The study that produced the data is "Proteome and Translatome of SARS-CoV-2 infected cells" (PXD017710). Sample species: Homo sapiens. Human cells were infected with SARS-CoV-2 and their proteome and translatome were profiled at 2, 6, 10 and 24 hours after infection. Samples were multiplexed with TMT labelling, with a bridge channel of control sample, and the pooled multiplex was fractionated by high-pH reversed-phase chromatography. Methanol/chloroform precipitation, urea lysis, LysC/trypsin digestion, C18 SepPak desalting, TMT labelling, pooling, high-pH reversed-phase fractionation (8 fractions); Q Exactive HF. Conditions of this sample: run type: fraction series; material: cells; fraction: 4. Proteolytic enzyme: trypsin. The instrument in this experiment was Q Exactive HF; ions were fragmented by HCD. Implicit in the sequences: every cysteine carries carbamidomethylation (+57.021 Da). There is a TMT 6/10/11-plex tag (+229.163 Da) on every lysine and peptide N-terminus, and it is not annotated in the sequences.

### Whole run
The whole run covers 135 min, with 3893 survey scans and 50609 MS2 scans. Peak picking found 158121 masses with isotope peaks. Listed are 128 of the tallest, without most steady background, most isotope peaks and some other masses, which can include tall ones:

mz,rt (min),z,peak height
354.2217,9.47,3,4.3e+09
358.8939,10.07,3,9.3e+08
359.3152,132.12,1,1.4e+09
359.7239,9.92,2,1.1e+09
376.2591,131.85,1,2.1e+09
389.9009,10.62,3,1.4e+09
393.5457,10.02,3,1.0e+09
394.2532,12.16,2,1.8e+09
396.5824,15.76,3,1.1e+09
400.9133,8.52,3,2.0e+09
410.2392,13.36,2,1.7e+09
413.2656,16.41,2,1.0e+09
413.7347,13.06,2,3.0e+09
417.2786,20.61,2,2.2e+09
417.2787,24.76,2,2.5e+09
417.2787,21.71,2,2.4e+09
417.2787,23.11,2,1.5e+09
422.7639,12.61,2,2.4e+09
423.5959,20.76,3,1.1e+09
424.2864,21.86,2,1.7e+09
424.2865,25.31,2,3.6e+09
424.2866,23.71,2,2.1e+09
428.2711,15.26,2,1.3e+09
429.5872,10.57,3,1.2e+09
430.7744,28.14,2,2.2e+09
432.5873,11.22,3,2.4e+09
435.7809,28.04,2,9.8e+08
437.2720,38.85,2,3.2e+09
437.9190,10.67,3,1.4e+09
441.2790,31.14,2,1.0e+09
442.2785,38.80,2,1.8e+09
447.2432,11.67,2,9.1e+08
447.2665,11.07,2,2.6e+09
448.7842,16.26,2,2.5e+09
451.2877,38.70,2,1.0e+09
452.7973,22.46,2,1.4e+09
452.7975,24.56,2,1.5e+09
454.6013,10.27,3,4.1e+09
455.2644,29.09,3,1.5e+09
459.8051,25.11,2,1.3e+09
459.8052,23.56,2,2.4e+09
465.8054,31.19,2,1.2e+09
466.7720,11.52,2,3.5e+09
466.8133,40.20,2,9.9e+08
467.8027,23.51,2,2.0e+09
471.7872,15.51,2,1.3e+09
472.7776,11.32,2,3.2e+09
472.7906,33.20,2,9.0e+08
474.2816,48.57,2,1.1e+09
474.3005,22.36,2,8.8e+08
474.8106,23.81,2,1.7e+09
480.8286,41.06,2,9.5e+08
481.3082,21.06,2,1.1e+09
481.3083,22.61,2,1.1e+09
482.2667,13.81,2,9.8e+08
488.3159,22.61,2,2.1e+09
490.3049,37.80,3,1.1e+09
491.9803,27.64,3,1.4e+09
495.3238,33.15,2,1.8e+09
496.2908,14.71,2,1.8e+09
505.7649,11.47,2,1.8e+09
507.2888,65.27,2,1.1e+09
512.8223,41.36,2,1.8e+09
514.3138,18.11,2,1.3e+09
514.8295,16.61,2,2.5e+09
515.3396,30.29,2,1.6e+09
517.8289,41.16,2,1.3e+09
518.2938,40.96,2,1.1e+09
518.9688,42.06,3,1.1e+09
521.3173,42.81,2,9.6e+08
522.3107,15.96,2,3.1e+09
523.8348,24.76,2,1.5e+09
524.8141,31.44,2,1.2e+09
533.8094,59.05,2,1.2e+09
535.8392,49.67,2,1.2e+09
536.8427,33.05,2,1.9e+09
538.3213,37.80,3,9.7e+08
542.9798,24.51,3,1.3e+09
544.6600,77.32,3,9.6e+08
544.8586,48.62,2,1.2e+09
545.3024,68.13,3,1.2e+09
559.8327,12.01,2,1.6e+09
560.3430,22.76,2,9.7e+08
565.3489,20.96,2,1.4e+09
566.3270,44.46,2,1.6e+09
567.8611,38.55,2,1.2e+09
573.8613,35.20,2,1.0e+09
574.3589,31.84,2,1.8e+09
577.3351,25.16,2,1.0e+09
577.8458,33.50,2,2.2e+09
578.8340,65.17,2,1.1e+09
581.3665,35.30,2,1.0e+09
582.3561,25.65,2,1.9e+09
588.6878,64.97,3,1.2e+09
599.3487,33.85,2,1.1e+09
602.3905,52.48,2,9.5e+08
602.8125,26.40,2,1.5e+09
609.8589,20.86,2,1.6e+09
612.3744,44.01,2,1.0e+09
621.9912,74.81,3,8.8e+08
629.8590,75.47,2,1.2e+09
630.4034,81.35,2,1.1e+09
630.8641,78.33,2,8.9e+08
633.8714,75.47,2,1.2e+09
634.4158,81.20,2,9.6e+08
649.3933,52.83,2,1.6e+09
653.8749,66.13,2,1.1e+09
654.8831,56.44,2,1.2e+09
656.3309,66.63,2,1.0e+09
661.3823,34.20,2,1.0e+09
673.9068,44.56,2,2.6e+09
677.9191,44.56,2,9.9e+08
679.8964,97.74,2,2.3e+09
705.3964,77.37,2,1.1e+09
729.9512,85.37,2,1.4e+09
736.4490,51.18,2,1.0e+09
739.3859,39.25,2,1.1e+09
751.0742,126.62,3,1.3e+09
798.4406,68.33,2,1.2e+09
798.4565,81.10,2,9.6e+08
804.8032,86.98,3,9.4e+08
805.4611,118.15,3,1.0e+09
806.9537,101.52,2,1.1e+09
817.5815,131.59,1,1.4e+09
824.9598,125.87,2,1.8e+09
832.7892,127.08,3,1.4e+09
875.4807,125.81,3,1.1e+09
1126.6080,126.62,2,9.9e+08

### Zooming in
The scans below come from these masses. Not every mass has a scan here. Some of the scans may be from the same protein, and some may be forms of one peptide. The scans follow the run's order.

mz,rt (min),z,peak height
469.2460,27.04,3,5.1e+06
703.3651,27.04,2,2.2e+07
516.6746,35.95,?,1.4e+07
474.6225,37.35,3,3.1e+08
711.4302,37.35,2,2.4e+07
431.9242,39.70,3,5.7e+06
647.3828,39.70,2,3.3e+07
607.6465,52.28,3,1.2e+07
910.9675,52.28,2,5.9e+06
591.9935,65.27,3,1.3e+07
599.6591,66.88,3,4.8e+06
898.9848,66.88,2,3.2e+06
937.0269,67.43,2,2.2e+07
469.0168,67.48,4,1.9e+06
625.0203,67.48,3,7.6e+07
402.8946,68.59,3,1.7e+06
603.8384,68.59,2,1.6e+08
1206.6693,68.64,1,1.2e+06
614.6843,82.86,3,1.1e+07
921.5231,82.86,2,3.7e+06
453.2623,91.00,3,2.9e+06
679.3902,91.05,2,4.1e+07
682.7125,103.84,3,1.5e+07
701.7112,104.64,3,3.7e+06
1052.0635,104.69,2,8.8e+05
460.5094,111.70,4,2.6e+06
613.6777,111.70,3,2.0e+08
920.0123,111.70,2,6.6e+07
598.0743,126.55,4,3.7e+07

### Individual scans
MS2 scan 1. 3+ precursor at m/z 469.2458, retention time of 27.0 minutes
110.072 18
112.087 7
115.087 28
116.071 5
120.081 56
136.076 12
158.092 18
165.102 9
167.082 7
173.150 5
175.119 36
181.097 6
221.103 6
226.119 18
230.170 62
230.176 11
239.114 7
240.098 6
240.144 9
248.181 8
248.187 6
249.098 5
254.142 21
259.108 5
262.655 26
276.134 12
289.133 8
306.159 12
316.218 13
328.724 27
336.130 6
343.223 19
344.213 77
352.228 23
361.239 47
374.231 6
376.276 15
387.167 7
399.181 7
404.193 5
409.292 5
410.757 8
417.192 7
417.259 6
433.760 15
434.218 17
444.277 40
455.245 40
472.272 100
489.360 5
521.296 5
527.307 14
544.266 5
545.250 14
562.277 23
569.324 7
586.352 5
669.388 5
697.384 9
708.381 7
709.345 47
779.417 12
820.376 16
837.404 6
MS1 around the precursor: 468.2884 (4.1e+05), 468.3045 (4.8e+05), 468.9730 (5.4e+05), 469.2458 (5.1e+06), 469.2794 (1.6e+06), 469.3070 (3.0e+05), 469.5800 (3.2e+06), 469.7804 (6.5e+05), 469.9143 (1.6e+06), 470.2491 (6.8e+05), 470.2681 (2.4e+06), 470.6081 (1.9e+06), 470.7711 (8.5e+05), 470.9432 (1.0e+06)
Candidate sequences:
- NQPQFQQMR | confident
From: UV excision repair protein RAD23 homolog B (RAD23B, P54727)
Peak annotations: 472.27 (b2), 344.21 (b1), 230.17 (intact tag), 120.08 (F immonium), 709.35 (y5), 444.28 (a2), 455.25 (b2-NH3), 175.12 (y1), 562.28 (y4), 226.12 (int. QP), 158.09 (y1-NH3), 434.22 (y3), 820.38 (y6-NH3), 545.25 (y4-NH3), 316.22 (a1), 306.16 (y2), 276.13 (int. QF), 697.38 (b4), 289.13 (y2-NH3), 417.19 (y3-NH3), 112.09 (R-NH3 immonium), 569.32 (b3), 837.40 (y6), 404.19 (int. QFQ), 669.39 (a4), 544.27 (y4-H2O)

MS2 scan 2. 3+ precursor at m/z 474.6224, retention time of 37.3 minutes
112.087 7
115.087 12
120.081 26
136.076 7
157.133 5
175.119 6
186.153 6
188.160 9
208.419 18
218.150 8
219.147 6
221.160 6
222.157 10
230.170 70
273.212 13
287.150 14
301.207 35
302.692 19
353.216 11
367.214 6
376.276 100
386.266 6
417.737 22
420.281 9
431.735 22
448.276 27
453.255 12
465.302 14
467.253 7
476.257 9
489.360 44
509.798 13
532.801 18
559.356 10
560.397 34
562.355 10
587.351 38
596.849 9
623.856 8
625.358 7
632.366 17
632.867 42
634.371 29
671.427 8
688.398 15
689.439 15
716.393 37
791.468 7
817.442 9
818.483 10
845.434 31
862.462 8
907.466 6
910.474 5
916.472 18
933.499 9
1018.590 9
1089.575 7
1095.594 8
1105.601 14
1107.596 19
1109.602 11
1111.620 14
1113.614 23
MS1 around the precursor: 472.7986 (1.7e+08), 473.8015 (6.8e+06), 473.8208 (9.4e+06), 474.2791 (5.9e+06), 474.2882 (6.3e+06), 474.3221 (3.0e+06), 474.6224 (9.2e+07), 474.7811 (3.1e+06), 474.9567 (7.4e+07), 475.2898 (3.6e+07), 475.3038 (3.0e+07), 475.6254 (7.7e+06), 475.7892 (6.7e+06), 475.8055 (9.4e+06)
Candidate sequences:
- AFREEAIK | confident
From: X-ray repair cross-complementing protein 5 (XRCC5, P13010)
Peak annotations: 376.28 (y1), 230.17 (intact tag), 489.36 (y2), 587.35 (b3-NH3), 716.39 (b4-NH3), 301.21 (b1), 560.40 (y3), 845.43 (b5-NH3), 448.28 (b2), 120.08 (F immonium), 431.74 (b5²⁺), 302.69 (b3²⁺), 916.47 (b6-NH3), 689.44 (y4), 273.21 (a1), 818.48 (y5), 420.28 (a2), 933.50 (b6), 862.46 (b5), 671.43 (y4-H2O), 467.25 (b6²⁺), 112.09 (R-NH3 immonium), 367.21 (b4²⁺)

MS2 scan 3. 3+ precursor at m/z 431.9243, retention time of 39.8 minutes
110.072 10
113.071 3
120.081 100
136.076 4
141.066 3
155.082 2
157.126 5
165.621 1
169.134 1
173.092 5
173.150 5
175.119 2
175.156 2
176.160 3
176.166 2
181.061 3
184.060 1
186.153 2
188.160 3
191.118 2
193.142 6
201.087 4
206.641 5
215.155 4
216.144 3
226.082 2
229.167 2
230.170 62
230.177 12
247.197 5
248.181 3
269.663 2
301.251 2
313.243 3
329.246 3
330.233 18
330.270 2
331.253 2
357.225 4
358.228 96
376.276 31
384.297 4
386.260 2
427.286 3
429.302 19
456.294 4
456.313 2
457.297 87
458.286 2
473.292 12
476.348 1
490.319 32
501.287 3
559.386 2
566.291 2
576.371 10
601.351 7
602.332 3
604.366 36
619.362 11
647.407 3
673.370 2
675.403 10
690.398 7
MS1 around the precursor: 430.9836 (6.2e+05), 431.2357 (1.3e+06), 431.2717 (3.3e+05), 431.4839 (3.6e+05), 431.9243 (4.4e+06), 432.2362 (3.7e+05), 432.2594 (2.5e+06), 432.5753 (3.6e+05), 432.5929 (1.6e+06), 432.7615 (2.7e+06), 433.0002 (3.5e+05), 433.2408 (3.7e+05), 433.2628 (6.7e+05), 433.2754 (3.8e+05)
Candidate sequences:
- QVFAENK | confident
From: X-ray repair cross-complementing protein 5 (XRCC5, P13010)
Peak annotations: 120.08 (F immonium), 358.23 (b1), 457.30 (b2), 230.17 (intact tag), 604.37 (b3), 490.32 (y2), 376.28 (y1), 429.30 (a2), 330.23 (a1), 473.29 (y2-NH3), 619.36 (y3), 576.37 (a3), 675.40 (b4), 601.35 (y3-H2O), 690.40 (y4), 173.09 (int. AE-CO), 201.09 (int. AE), 647.41 (a4), 602.33 (y3-NH3), 673.37 (y4-NH3)

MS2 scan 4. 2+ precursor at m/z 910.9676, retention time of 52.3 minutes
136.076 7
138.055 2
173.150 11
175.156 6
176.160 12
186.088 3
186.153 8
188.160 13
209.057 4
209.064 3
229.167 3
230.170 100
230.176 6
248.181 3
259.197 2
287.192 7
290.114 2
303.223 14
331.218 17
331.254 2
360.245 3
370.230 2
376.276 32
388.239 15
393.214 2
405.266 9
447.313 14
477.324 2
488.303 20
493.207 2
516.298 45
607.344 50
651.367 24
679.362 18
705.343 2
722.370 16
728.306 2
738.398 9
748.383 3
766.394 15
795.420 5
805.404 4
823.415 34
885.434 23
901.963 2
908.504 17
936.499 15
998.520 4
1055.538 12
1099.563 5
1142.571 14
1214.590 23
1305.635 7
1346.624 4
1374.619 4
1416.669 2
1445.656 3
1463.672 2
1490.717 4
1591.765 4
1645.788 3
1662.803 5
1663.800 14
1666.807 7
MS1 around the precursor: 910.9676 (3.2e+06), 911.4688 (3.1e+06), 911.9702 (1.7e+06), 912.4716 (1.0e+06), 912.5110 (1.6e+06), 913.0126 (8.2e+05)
Candidate sequences:
- TGQYSGIYDCAK | confident
From: Mitochondrial adenyl nucleotide antiporter SLC25A24 (SLC25A24, Q6NUK1)
Peak annotations: 230.17 (intact tag), 607.34 (y3), 516.30 (b3), 823.42 (b6), 376.28 (y1), 651.37 (a4), 1214.59 (b9), 885.43 (y5), 488.30 (a3), 679.36 (b4), 331.22 (b1), 908.50 (a7), 722.37 (y4), 388.24 (b2), 936.50 (b7), 766.39 (b5), 447.31 (y2), 303.22 (a1), 1142.57 (y8), 1055.54 (y7), 738.40 (a5), 1305.64 (y9), 136.08 (Y immonium), 1099.56 (b8), 795.42 (a6), 805.40 (b6-H2O), 1490.72 (y11), 1374.62 (b10), 1346.62 (a10), 998.52 (y6), 360.25 (a2), 186.09 (int. GQ), 748.38 (b5-H2O), 1445.66 (b11), 705.34 (y4-NH3), 901.96 (prec-H2O²⁺), 370.23 (b2-H2O), 1416.67 (y10-NH3)

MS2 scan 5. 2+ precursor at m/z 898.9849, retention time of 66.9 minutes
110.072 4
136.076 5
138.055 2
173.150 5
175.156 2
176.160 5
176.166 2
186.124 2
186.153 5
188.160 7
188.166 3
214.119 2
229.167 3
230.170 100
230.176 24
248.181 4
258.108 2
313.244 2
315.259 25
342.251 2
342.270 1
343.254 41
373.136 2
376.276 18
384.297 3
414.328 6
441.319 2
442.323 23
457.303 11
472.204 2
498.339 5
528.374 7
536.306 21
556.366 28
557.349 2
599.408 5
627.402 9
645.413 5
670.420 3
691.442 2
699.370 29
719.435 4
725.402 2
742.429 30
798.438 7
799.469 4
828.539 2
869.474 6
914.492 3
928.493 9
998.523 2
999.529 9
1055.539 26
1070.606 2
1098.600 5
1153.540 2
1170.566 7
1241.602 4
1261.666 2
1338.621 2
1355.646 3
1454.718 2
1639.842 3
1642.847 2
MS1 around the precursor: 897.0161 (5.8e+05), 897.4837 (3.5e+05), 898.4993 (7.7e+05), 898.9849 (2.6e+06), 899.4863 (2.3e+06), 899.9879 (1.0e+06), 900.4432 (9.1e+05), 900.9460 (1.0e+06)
Candidate sequences:
- LVNAN[+0.9840]GEAVYCK | confident
From: Catalase (CAT, P04040)
Peak annotations: 230.17 (intact tag), 343.25 (b1), 742.43 (b5), 699.37 (y3), 556.37 (b3), 1055.54 (y7), 315.26 (a1), 442.32 (b2), 536.31 (y2), 376.28 (y1), 928.49 (b7), 627.40 (b4), 999.53 (b8), 798.44 (y4), 1170.57 (y8), 528.37 (a3), 869.47 (y5), 414.33 (a2), 599.41 (a4), 136.08 (Y immonium), 1098.60 (b9), 1241.60 (y9), 1355.65 (y10), 725.40 (b5-NH3), 998.52 (y6), 1454.72 (y11), 214.12 (int. VN), 1070.61 (a9), 373.14 (int. AN[+0.9840]GE), 1261.67 (b10), 258.11 (int. GEA), 186.12 (int. VN-CO), 1153.54 (y8-NH3), 1338.62 (y10-NH3)

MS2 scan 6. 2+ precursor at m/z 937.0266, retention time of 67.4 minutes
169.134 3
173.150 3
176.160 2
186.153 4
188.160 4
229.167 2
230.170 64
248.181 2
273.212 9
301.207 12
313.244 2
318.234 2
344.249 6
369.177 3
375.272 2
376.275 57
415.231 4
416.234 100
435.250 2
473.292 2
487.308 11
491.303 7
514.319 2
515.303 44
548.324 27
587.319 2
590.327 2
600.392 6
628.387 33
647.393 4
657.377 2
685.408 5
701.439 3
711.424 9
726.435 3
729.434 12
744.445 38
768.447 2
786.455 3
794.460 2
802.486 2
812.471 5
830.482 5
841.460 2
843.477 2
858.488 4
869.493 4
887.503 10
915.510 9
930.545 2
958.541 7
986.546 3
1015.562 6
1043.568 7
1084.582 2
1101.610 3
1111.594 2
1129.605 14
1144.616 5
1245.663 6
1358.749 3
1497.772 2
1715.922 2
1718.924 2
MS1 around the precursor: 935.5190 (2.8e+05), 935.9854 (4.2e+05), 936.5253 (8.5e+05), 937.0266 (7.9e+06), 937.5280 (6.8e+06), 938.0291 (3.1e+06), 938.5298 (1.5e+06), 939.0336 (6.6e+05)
Candidate sequences:
- ADVLTTGAGNPVGDK | confident
From: Catalase (CAT, P04040)
Peak annotations: 416.23 (b2), 230.17 (intact tag), 376.28 (y1), 515.30 (b3), 744.45 (y5), 628.39 (b4), 548.32 (y3), 1129.61 (b10), 301.21 (b1), 729.43 (b5), 487.31 (a3), 887.50 (b7), 915.51 (y7), 273.21 (a1), 711.42 (b5-H2O), 958.54 (b8), 1043.57 (y9), 491.30 (y2), 600.39 (a4), 1015.56 (b9), 1245.66 (y11), 1144.62 (y10), 812.47 (b6-H2O), 830.48 (b6), 869.49 (b7-H2O), 858.49 (y6), 647.39 (y4), 1101.61 (a10), 369.18 (int. PVGD), 986.55 (y8), 701.44 (a5), 1358.75 (y12), 726.44 (y5-H2O), 930.55 (a8), 841.46 (y6-NH3), 1497.77 (b14), 802.49 (a6), 1111.59 (b10-H2O), 473.29 (y2-H2O)

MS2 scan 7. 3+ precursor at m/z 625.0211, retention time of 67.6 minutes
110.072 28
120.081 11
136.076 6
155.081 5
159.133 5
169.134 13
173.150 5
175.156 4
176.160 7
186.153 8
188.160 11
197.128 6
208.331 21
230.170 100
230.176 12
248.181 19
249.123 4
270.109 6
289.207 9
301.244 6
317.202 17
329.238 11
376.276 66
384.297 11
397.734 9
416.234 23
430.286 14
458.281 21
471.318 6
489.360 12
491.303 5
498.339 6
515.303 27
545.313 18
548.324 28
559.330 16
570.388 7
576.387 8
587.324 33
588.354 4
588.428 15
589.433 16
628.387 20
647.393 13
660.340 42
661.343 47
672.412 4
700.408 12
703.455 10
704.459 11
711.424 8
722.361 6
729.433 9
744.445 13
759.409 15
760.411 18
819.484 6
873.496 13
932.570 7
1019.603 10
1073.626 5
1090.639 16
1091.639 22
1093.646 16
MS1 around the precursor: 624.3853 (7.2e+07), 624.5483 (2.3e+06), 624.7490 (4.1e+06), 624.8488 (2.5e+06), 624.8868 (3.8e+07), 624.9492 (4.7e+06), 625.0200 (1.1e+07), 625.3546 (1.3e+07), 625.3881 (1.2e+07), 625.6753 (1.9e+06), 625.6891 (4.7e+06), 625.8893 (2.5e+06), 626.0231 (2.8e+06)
The same neutral mass as scan 6, at another charge and at about the same time. Shared peaks include that scan's b3, b4, b5, y1, y2, y3, y4 and y5.
Candidate sequences:
- ADVLTTGAGNPVGDK | confident
From: Catalase (CAT, P04040)
Peak annotations: 230.17 (intact tag), 376.28 (y1), 548.32 (y3), 515.30 (b3), 416.23 (b2), 628.39 (b4), 744.45 (y5), 647.39 (y4), 729.43 (b5), 711.42 (b5-H2O), 491.30 (y2)
Another precursor seems to contribute: SLDDVIK, 2+, precursor 624.39. Ions: 430.29 (b2), 489.36 (y2), 545.31 (b3), 588.43 (y3), 660.34 (b4), 703.46 (y4), 759.41 (b5)

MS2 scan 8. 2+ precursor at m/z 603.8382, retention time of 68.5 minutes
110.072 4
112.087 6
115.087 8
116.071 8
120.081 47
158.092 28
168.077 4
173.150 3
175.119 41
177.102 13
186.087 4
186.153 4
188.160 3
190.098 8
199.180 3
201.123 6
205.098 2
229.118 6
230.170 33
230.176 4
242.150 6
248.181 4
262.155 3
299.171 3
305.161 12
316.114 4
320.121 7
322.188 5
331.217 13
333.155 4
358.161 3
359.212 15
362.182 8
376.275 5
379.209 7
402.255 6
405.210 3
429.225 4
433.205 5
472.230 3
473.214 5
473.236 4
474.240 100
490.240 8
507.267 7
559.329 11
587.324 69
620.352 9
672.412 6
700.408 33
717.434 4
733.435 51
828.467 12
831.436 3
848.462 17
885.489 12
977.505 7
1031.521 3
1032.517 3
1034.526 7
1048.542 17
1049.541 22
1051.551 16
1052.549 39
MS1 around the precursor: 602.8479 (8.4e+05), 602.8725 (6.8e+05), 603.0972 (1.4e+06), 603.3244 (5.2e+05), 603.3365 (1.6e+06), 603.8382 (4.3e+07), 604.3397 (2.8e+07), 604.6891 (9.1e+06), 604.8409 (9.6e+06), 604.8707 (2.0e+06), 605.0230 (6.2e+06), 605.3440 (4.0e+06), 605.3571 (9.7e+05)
Candidate sequences:
- EDIIQGFR | confident
From: X-ray repair cross-complementing protein 5 (XRCC5, P13010)
Peak annotations: 474.24 (b2), 587.32 (b3), 733.44 (y6), 120.08 (F immonium), 175.12 (y1), 230.17 (intact tag), 700.41 (b4), 158.09 (y1-NH3), 848.46 (y7), 359.21 (b1), 177.10 (int. GF-CO), 331.22 (a1), 885.49 (b6), 828.47 (b5), 305.16 (y2-NH3), 559.33 (a3), 620.35 (y5), 362.18 (y3-NH3), 490.24 (y4-NH3), 507.27 (y4), 379.21 (y3), 112.09 (R-NH3 immonium), 672.41 (a4), 242.15 (int. IQ), 229.12 (int. DI), 201.12 (int. DI-CO), 322.19 (y2), 333.16 (int. QGF), 186.09 (int. QG), 299.17 (int. IQG), 831.44 (y7-NH3), 205.10 (int. GF)

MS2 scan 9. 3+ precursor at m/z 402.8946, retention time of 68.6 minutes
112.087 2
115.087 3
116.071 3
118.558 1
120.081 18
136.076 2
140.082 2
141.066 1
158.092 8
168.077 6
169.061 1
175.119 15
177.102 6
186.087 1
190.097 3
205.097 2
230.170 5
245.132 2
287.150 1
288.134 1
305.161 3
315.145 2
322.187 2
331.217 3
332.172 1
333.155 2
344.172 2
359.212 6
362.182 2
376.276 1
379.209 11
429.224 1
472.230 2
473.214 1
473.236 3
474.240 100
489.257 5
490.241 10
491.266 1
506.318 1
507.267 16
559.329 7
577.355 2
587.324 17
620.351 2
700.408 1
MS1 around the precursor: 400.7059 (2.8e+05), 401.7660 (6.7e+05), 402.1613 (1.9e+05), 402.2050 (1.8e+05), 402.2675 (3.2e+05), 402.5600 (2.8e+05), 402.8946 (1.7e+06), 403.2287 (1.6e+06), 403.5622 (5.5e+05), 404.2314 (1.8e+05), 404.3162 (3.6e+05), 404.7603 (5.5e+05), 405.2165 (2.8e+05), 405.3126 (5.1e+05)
The same neutral mass as scan 8, in a different charge state and at about the same time. Recurring here: that scan's b2, b3, b4, y1, y2, y3, y4 and y5.
Candidate sequences:
- EDIIQGFR | confident
From: X-ray repair cross-complementing protein 5 (XRCC5, P13010)
Peak annotations: 474.24 (b2), 120.08 (F immonium), 587.32 (b3), 507.27 (y4), 175.12 (y1), 379.21 (y3), 490.24 (y4-NH3), 158.09 (y1-NH3), 559.33 (a3), 359.21 (b1), 177.10 (int. GF-CO), 230.17 (intact tag), 489.26 (y4-H2O), 305.16 (y2-NH3), 331.22 (a1), 620.35 (y5), 362.18 (y3-NH3), 322.19 (y2), 112.09 (R-NH3 immonium), 333.16 (int. QGF), 205.10 (int. GF), 186.09 (int. QG), 700.41 (b4)

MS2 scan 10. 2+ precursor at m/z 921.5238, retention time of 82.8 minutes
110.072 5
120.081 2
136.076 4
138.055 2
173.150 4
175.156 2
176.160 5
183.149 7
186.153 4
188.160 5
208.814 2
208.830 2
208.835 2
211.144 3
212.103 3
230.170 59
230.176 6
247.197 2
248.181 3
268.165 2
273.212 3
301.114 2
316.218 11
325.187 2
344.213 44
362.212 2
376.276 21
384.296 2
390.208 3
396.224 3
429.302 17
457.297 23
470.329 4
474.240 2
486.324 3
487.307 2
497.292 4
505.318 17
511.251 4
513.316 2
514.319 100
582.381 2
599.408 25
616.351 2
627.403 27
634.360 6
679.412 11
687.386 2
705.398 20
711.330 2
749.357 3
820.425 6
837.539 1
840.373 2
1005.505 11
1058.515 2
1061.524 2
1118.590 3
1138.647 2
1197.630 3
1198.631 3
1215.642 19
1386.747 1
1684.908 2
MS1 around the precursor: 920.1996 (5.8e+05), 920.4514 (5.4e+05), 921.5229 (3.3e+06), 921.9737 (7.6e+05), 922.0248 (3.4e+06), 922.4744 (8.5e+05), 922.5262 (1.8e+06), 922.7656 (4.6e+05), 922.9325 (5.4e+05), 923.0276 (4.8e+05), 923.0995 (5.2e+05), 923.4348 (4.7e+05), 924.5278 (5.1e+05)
Candidate sequences:
- NLGIPLGQDAEEK | confident
From: Mitochondrial adenyl nucleotide antiporter SLC25A24 (SLC25A24, Q6NUK1)
Peak annotations: 514.32 (b3), 230.17 (intact tag), 344.21 (b1), 627.40 (b4), 599.41 (a4), 457.30 (b2), 376.28 (y1), 705.40 (y4), 1215.64 (y9), 429.30 (a2), 505.32 (y2), 1005.51 (y7), 316.22 (a1), 183.15 (int. IP-CO), 820.43 (y5), 634.36 (y3), 511.25 (int. PLGQD), 497.29 (b3-NH3), 211.14 (int. IP), 396.22 (int. PLGQ), 1118.59 (y8), 1198.63 (y9-H2O isotope), 486.32 (a3), 1197.63 (y9-H2O), 616.35 (y3-H2O), 268.17 (int. GIP), 301.11 (int. GQD), 487.31 (y2-H2O), 687.39 (y4-H2O), 837.54 (b6)

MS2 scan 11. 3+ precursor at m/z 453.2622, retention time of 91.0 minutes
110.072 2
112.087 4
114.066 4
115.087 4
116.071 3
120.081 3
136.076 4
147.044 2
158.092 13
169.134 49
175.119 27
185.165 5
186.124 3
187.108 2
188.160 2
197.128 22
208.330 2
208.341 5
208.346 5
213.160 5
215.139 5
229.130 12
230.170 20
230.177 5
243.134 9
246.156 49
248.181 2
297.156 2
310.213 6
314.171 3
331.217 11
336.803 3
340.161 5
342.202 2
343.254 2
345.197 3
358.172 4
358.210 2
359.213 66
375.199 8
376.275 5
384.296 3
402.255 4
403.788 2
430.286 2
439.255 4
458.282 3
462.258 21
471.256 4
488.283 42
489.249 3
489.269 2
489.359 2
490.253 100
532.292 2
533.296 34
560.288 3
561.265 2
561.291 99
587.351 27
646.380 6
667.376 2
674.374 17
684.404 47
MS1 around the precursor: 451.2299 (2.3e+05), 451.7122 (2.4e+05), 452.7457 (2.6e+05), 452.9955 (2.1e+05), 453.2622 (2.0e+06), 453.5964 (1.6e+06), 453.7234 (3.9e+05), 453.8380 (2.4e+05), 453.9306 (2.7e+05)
Candidate sequences:
- EMAIPVLEAR | confident
From: Delta-1-pyrroline-5-carboxylate synthase (ALDH18A1, P54886)
Peak annotations: 490.25 (b2), 561.29 (b3), 359.21 (b1), 246.16 (y2), 169.13 (int. PV-CO), 684.40 (y6), 488.28 (y4), 533.30 (a3), 175.12 (y1), 587.35 (y5), 197.13 (int. PV), 462.26 (a2), 230.17 (intact tag), 674.37 (b4), 158.09 (y1-NH3), 229.13 (y2-NH3), 331.22 (a1), 243.13 (int. LE), 375.20 (y3), 310.21 (int. IPV), 646.38 (a4), 213.16 (int. VL), 215.14 (int. LE-CO), 185.17 (int. VL-CO), 471.26 (y4-NH3), 439.26 (int. PVLE), 358.17 (y3-NH3), 112.09 (R-NH3 immonium), 314.17 (int. LEA), 342.20 (int. VLE), 667.38 (y6-NH3)

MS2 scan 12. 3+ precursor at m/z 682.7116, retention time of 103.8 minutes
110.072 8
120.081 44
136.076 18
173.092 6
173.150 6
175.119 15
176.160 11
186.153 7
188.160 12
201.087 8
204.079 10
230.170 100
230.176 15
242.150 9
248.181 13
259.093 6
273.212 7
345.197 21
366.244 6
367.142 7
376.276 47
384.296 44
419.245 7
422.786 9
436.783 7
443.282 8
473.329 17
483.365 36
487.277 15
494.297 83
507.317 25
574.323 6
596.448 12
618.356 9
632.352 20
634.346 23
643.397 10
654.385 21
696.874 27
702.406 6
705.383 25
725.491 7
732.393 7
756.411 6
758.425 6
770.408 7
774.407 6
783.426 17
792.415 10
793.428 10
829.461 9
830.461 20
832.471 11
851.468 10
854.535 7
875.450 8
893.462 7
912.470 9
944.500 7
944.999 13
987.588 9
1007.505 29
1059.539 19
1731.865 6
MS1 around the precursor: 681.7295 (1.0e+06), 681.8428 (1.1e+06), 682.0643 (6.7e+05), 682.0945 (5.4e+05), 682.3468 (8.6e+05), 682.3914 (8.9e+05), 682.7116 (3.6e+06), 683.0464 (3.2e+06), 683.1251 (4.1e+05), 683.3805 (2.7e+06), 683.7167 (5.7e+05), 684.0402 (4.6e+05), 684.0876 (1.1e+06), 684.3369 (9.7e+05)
Candidate sequences:
- DGKLDFEEFMK | confident
From: Mitochondrial adenyl nucleotide antiporter SLC25A24 (SLC25A24, Q6NUK1)
Peak annotations: 230.17 (intact tag), 494.30 (b5²⁺), 376.28 (y1), 120.08 (F immonium), 696.87 (b8²⁺), 507.32 (y2), 654.39 (y3), 345.20 (b1), 632.35 (b7²⁺), 1059.54 (y6), 783.43 (y4), 851.47 (y10²⁺), 643.40 (int. GKLD), 912.47 (y5), 987.59 (b5), 436.78 (b4²⁺), 770.41 (b9²⁺)

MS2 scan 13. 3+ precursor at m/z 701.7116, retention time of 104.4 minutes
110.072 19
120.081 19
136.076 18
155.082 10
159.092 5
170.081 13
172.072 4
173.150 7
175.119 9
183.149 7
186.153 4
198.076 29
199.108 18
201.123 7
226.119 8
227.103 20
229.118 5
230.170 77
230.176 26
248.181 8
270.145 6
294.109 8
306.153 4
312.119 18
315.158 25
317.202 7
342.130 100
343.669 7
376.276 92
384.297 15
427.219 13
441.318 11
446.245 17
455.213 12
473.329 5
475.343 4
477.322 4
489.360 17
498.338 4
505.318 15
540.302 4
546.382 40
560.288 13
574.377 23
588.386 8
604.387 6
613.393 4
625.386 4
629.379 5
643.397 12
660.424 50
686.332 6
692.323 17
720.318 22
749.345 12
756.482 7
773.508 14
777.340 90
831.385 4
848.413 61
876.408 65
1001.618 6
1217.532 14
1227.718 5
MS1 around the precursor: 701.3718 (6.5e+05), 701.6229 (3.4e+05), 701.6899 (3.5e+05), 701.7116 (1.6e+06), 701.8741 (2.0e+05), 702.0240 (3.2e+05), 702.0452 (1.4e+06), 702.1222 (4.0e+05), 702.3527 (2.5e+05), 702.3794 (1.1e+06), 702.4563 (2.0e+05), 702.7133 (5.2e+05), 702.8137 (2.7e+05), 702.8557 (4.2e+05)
Candidate sequences:
- SENCGVPEDLLNGLK | confident
From: Tetratricopeptide repeat protein 1 (TTC1, Q99614)
Peak annotations: 342.13 (int. PED), 376.28 (y1), 777.34 (b5), 230.17 (intact tag), 876.41 (b6), 848.41 (a6), 660.42 (y4), 546.38 (y3), 720.32 (b4), 489.36 (y2), 692.32 (a4), 446.25 (b2), 773.51 (y5), 1217.53 (b9), 560.29 (b3), 643.40 (y4-NH3), 455.21 (int. PEDL), 749.35 (a5), 756.48 (y5-NH3), 317.20 (b1), 1001.62 (y7), 1227.72 (y9)

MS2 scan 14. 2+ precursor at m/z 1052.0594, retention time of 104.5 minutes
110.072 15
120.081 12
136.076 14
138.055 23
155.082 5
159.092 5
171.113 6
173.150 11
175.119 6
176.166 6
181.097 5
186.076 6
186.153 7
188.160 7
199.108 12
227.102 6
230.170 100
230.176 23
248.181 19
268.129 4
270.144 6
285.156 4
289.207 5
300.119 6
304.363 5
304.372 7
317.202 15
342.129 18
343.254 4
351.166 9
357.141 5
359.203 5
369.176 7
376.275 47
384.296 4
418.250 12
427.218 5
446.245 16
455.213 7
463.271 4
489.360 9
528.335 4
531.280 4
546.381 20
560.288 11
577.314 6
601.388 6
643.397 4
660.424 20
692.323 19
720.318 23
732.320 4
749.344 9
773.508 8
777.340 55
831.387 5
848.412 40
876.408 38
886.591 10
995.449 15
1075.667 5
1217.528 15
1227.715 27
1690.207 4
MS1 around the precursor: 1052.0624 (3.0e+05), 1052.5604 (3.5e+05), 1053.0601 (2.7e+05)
Same neutral mass as scan 13, at another charge and at about the same time. Recurring here: that scan's b6, b9, y1, y2, y3, y4, y5 and y9.
Candidate sequences:
- SENCGVPEDLLNGLK | confident
From: Tetratricopeptide repeat protein 1 (TTC1, Q99614)
Peak annotations: 230.17 (intact tag), 777.34 (b5), 376.28 (y1), 848.41 (a6), 876.41 (b6), 1227.72 (y9), 720.32 (b4), 546.38 (y3), 660.42 (y4), 692.32 (a4), 342.13 (int. PED), 446.25 (b2), 1217.53 (b9), 317.20 (b1), 418.25 (a2), 560.29 (b3), 886.59 (y6), 489.36 (y2), 749.34 (a5), 773.51 (y5), 455.21 (int. PEDL), 289.21 (a1), 643.40 (y4-NH3), 285.16 (int. LNG)

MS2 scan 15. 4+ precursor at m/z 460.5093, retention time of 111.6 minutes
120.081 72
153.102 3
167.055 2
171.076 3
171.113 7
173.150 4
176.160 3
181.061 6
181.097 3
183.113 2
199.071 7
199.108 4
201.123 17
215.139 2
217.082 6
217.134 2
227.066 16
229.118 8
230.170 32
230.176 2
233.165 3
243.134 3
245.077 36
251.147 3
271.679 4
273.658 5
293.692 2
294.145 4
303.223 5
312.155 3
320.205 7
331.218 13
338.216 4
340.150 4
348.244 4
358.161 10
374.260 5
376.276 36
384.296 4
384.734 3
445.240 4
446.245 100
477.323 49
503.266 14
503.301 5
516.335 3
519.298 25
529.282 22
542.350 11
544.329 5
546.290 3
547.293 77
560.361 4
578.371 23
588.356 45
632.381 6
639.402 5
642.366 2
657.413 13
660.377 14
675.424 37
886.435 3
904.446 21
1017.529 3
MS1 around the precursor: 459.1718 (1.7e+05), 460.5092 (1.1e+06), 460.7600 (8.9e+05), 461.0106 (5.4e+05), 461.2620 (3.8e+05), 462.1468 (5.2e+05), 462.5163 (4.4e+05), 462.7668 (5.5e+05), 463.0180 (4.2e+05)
Candidate sequences:
- TDTLEDLFPTTK | confident
From: X-ray repair cross-complementing protein 5 (XRCC5, P13010)
Peak annotations: 446.25 (b2), 547.29 (b3), 120.08 (F immonium), 477.32 (y2), 675.42 (y4), 376.28 (y1), 245.08 (int. ED), 230.17 (intact tag), 519.30 (a3), 578.37 (y3), 529.28 (b3-H2O), 904.45 (b6), 201.12 (int. DL-CO), 227.07 (int. ED-H2O), 660.38 (b4), 331.22 (b1), 657.41 (y4-H2O), 358.16 (int. LED), 229.12 (int. DL), 171.11 (int. PT-CO), 199.07 (int. DT-H2O), 217.08 (int. DT), 632.38 (a4), 303.22 (a1), 199.11 (int. PT), 338.22 (y4²⁺), 560.36 (y3-H2O), 340.15 (int. LED-H2O), 886.44 (b6-H2O), 243.13 (int. LE), 181.10 (int. PT-H2O), 1017.53 (b7), 642.37 (b4-H2O), 215.14 (int. TL)

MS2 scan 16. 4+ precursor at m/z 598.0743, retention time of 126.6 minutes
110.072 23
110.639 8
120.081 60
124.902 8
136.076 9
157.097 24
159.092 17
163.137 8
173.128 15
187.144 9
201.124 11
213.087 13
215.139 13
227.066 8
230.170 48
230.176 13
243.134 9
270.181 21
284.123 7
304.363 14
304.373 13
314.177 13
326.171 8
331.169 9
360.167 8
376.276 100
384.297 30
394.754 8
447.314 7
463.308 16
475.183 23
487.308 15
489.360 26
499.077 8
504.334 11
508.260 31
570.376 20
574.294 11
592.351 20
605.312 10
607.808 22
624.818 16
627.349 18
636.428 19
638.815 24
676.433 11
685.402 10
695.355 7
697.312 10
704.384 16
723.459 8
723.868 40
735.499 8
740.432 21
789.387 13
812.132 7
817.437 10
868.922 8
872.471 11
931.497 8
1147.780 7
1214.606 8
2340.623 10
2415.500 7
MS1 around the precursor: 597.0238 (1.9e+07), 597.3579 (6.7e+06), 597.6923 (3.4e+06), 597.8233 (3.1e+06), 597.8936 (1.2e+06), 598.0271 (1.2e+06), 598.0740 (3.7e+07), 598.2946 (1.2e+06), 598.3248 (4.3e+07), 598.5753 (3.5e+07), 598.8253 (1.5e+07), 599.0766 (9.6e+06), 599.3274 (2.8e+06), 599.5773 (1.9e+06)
Candidate sequences:
- HLM[+15.9949]LPDFDLLEDIESK | fairly confident
From: X-ray repair cross-complementing protein 5 (XRCC5, P13010)
Peak annotations: 376.28 (y1), 120.08 (F immonium), 230.17 (intact tag), 110.07 (H immonium), 475.18 (int. PDFD), 607.81 (b8²⁺), 740.43 (b4), 592.35 (y3), 627.35 (b3), 463.31 (y2), 314.18 (b3²⁺), 676.43 (b4-CH4SO), 931.50 (y6-H2O), 326.17 (int. LPD), 1214.61 (b8)

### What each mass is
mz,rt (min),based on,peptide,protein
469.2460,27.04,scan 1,NQPQFQQMR,RAD23B
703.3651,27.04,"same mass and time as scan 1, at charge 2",NQPQFQQMR,RAD23B
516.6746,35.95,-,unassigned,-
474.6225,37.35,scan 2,AFREEAIK,XRCC5
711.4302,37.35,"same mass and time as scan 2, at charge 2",AFREEAIK,XRCC5
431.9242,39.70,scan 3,QVFAENK,XRCC5
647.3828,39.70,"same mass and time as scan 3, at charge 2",QVFAENK,XRCC5
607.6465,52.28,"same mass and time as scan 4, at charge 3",TGQYSGIYDCAK,SLC25A24
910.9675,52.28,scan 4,TGQYSGIYDCAK,SLC25A24
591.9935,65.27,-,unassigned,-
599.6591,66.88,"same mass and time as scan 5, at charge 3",LVNAN[+0.9840]GEAVYCK,CAT
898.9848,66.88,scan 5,LVNAN[+0.9840]GEAVYCK,CAT
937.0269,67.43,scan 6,ADVLTTGAGNPVGDK,CAT
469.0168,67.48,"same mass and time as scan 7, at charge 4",ADVLTTGAGNPVGDK,CAT
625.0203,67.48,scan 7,ADVLTTGAGNPVGDK,CAT
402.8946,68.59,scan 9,EDIIQGFR,XRCC5
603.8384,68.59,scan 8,EDIIQGFR,XRCC5
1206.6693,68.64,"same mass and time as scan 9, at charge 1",EDIIQGFR,XRCC5
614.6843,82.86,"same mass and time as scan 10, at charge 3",NLGIPLGQDAEEK,SLC25A24
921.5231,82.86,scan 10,NLGIPLGQDAEEK,SLC25A24
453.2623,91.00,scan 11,EMAIPVLEAR,ALDH18A1
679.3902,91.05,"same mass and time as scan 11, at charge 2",EMAIPVLEAR,ALDH18A1
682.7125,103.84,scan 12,DGKLDFEEFMK,SLC25A24
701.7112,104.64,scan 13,SENCGVPEDLLNGLK,TTC1
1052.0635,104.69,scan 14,SENCGVPEDLLNGLK,TTC1
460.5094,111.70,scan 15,TDTLEDLFPTTK,XRCC5
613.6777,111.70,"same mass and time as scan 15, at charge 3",TDTLEDLFPTTK,XRCC5
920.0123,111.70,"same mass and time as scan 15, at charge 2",TDTLEDLFPTTK,XRCC5
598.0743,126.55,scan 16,HLM[+15.9949]LPDFDLLEDIESK,XRCC5

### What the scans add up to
- Scans 2, 3, 8, 9, 15 and 16: 5 peptides of X-ray repair cross-complementing protein 5 (XRCC5, P13010). These scans cover residues 45-51, 82-97, 308-315, 470-481 and 641-648 of its 732 residues.
- Scans 4, 10 and 12: 3 peptides of Mitochondrial adenyl nucleotide antiporter SLC25A24 (SLC25A24, Q6NUK1). These scans cover residues 50-62, 72-82 and 321-332 of its 477 residues.
- Scans 5, 6 and 7: 2 peptides of Catalase (CAT, P04040). These scans cover residues 24-38 and 222-233 of its 527 residues.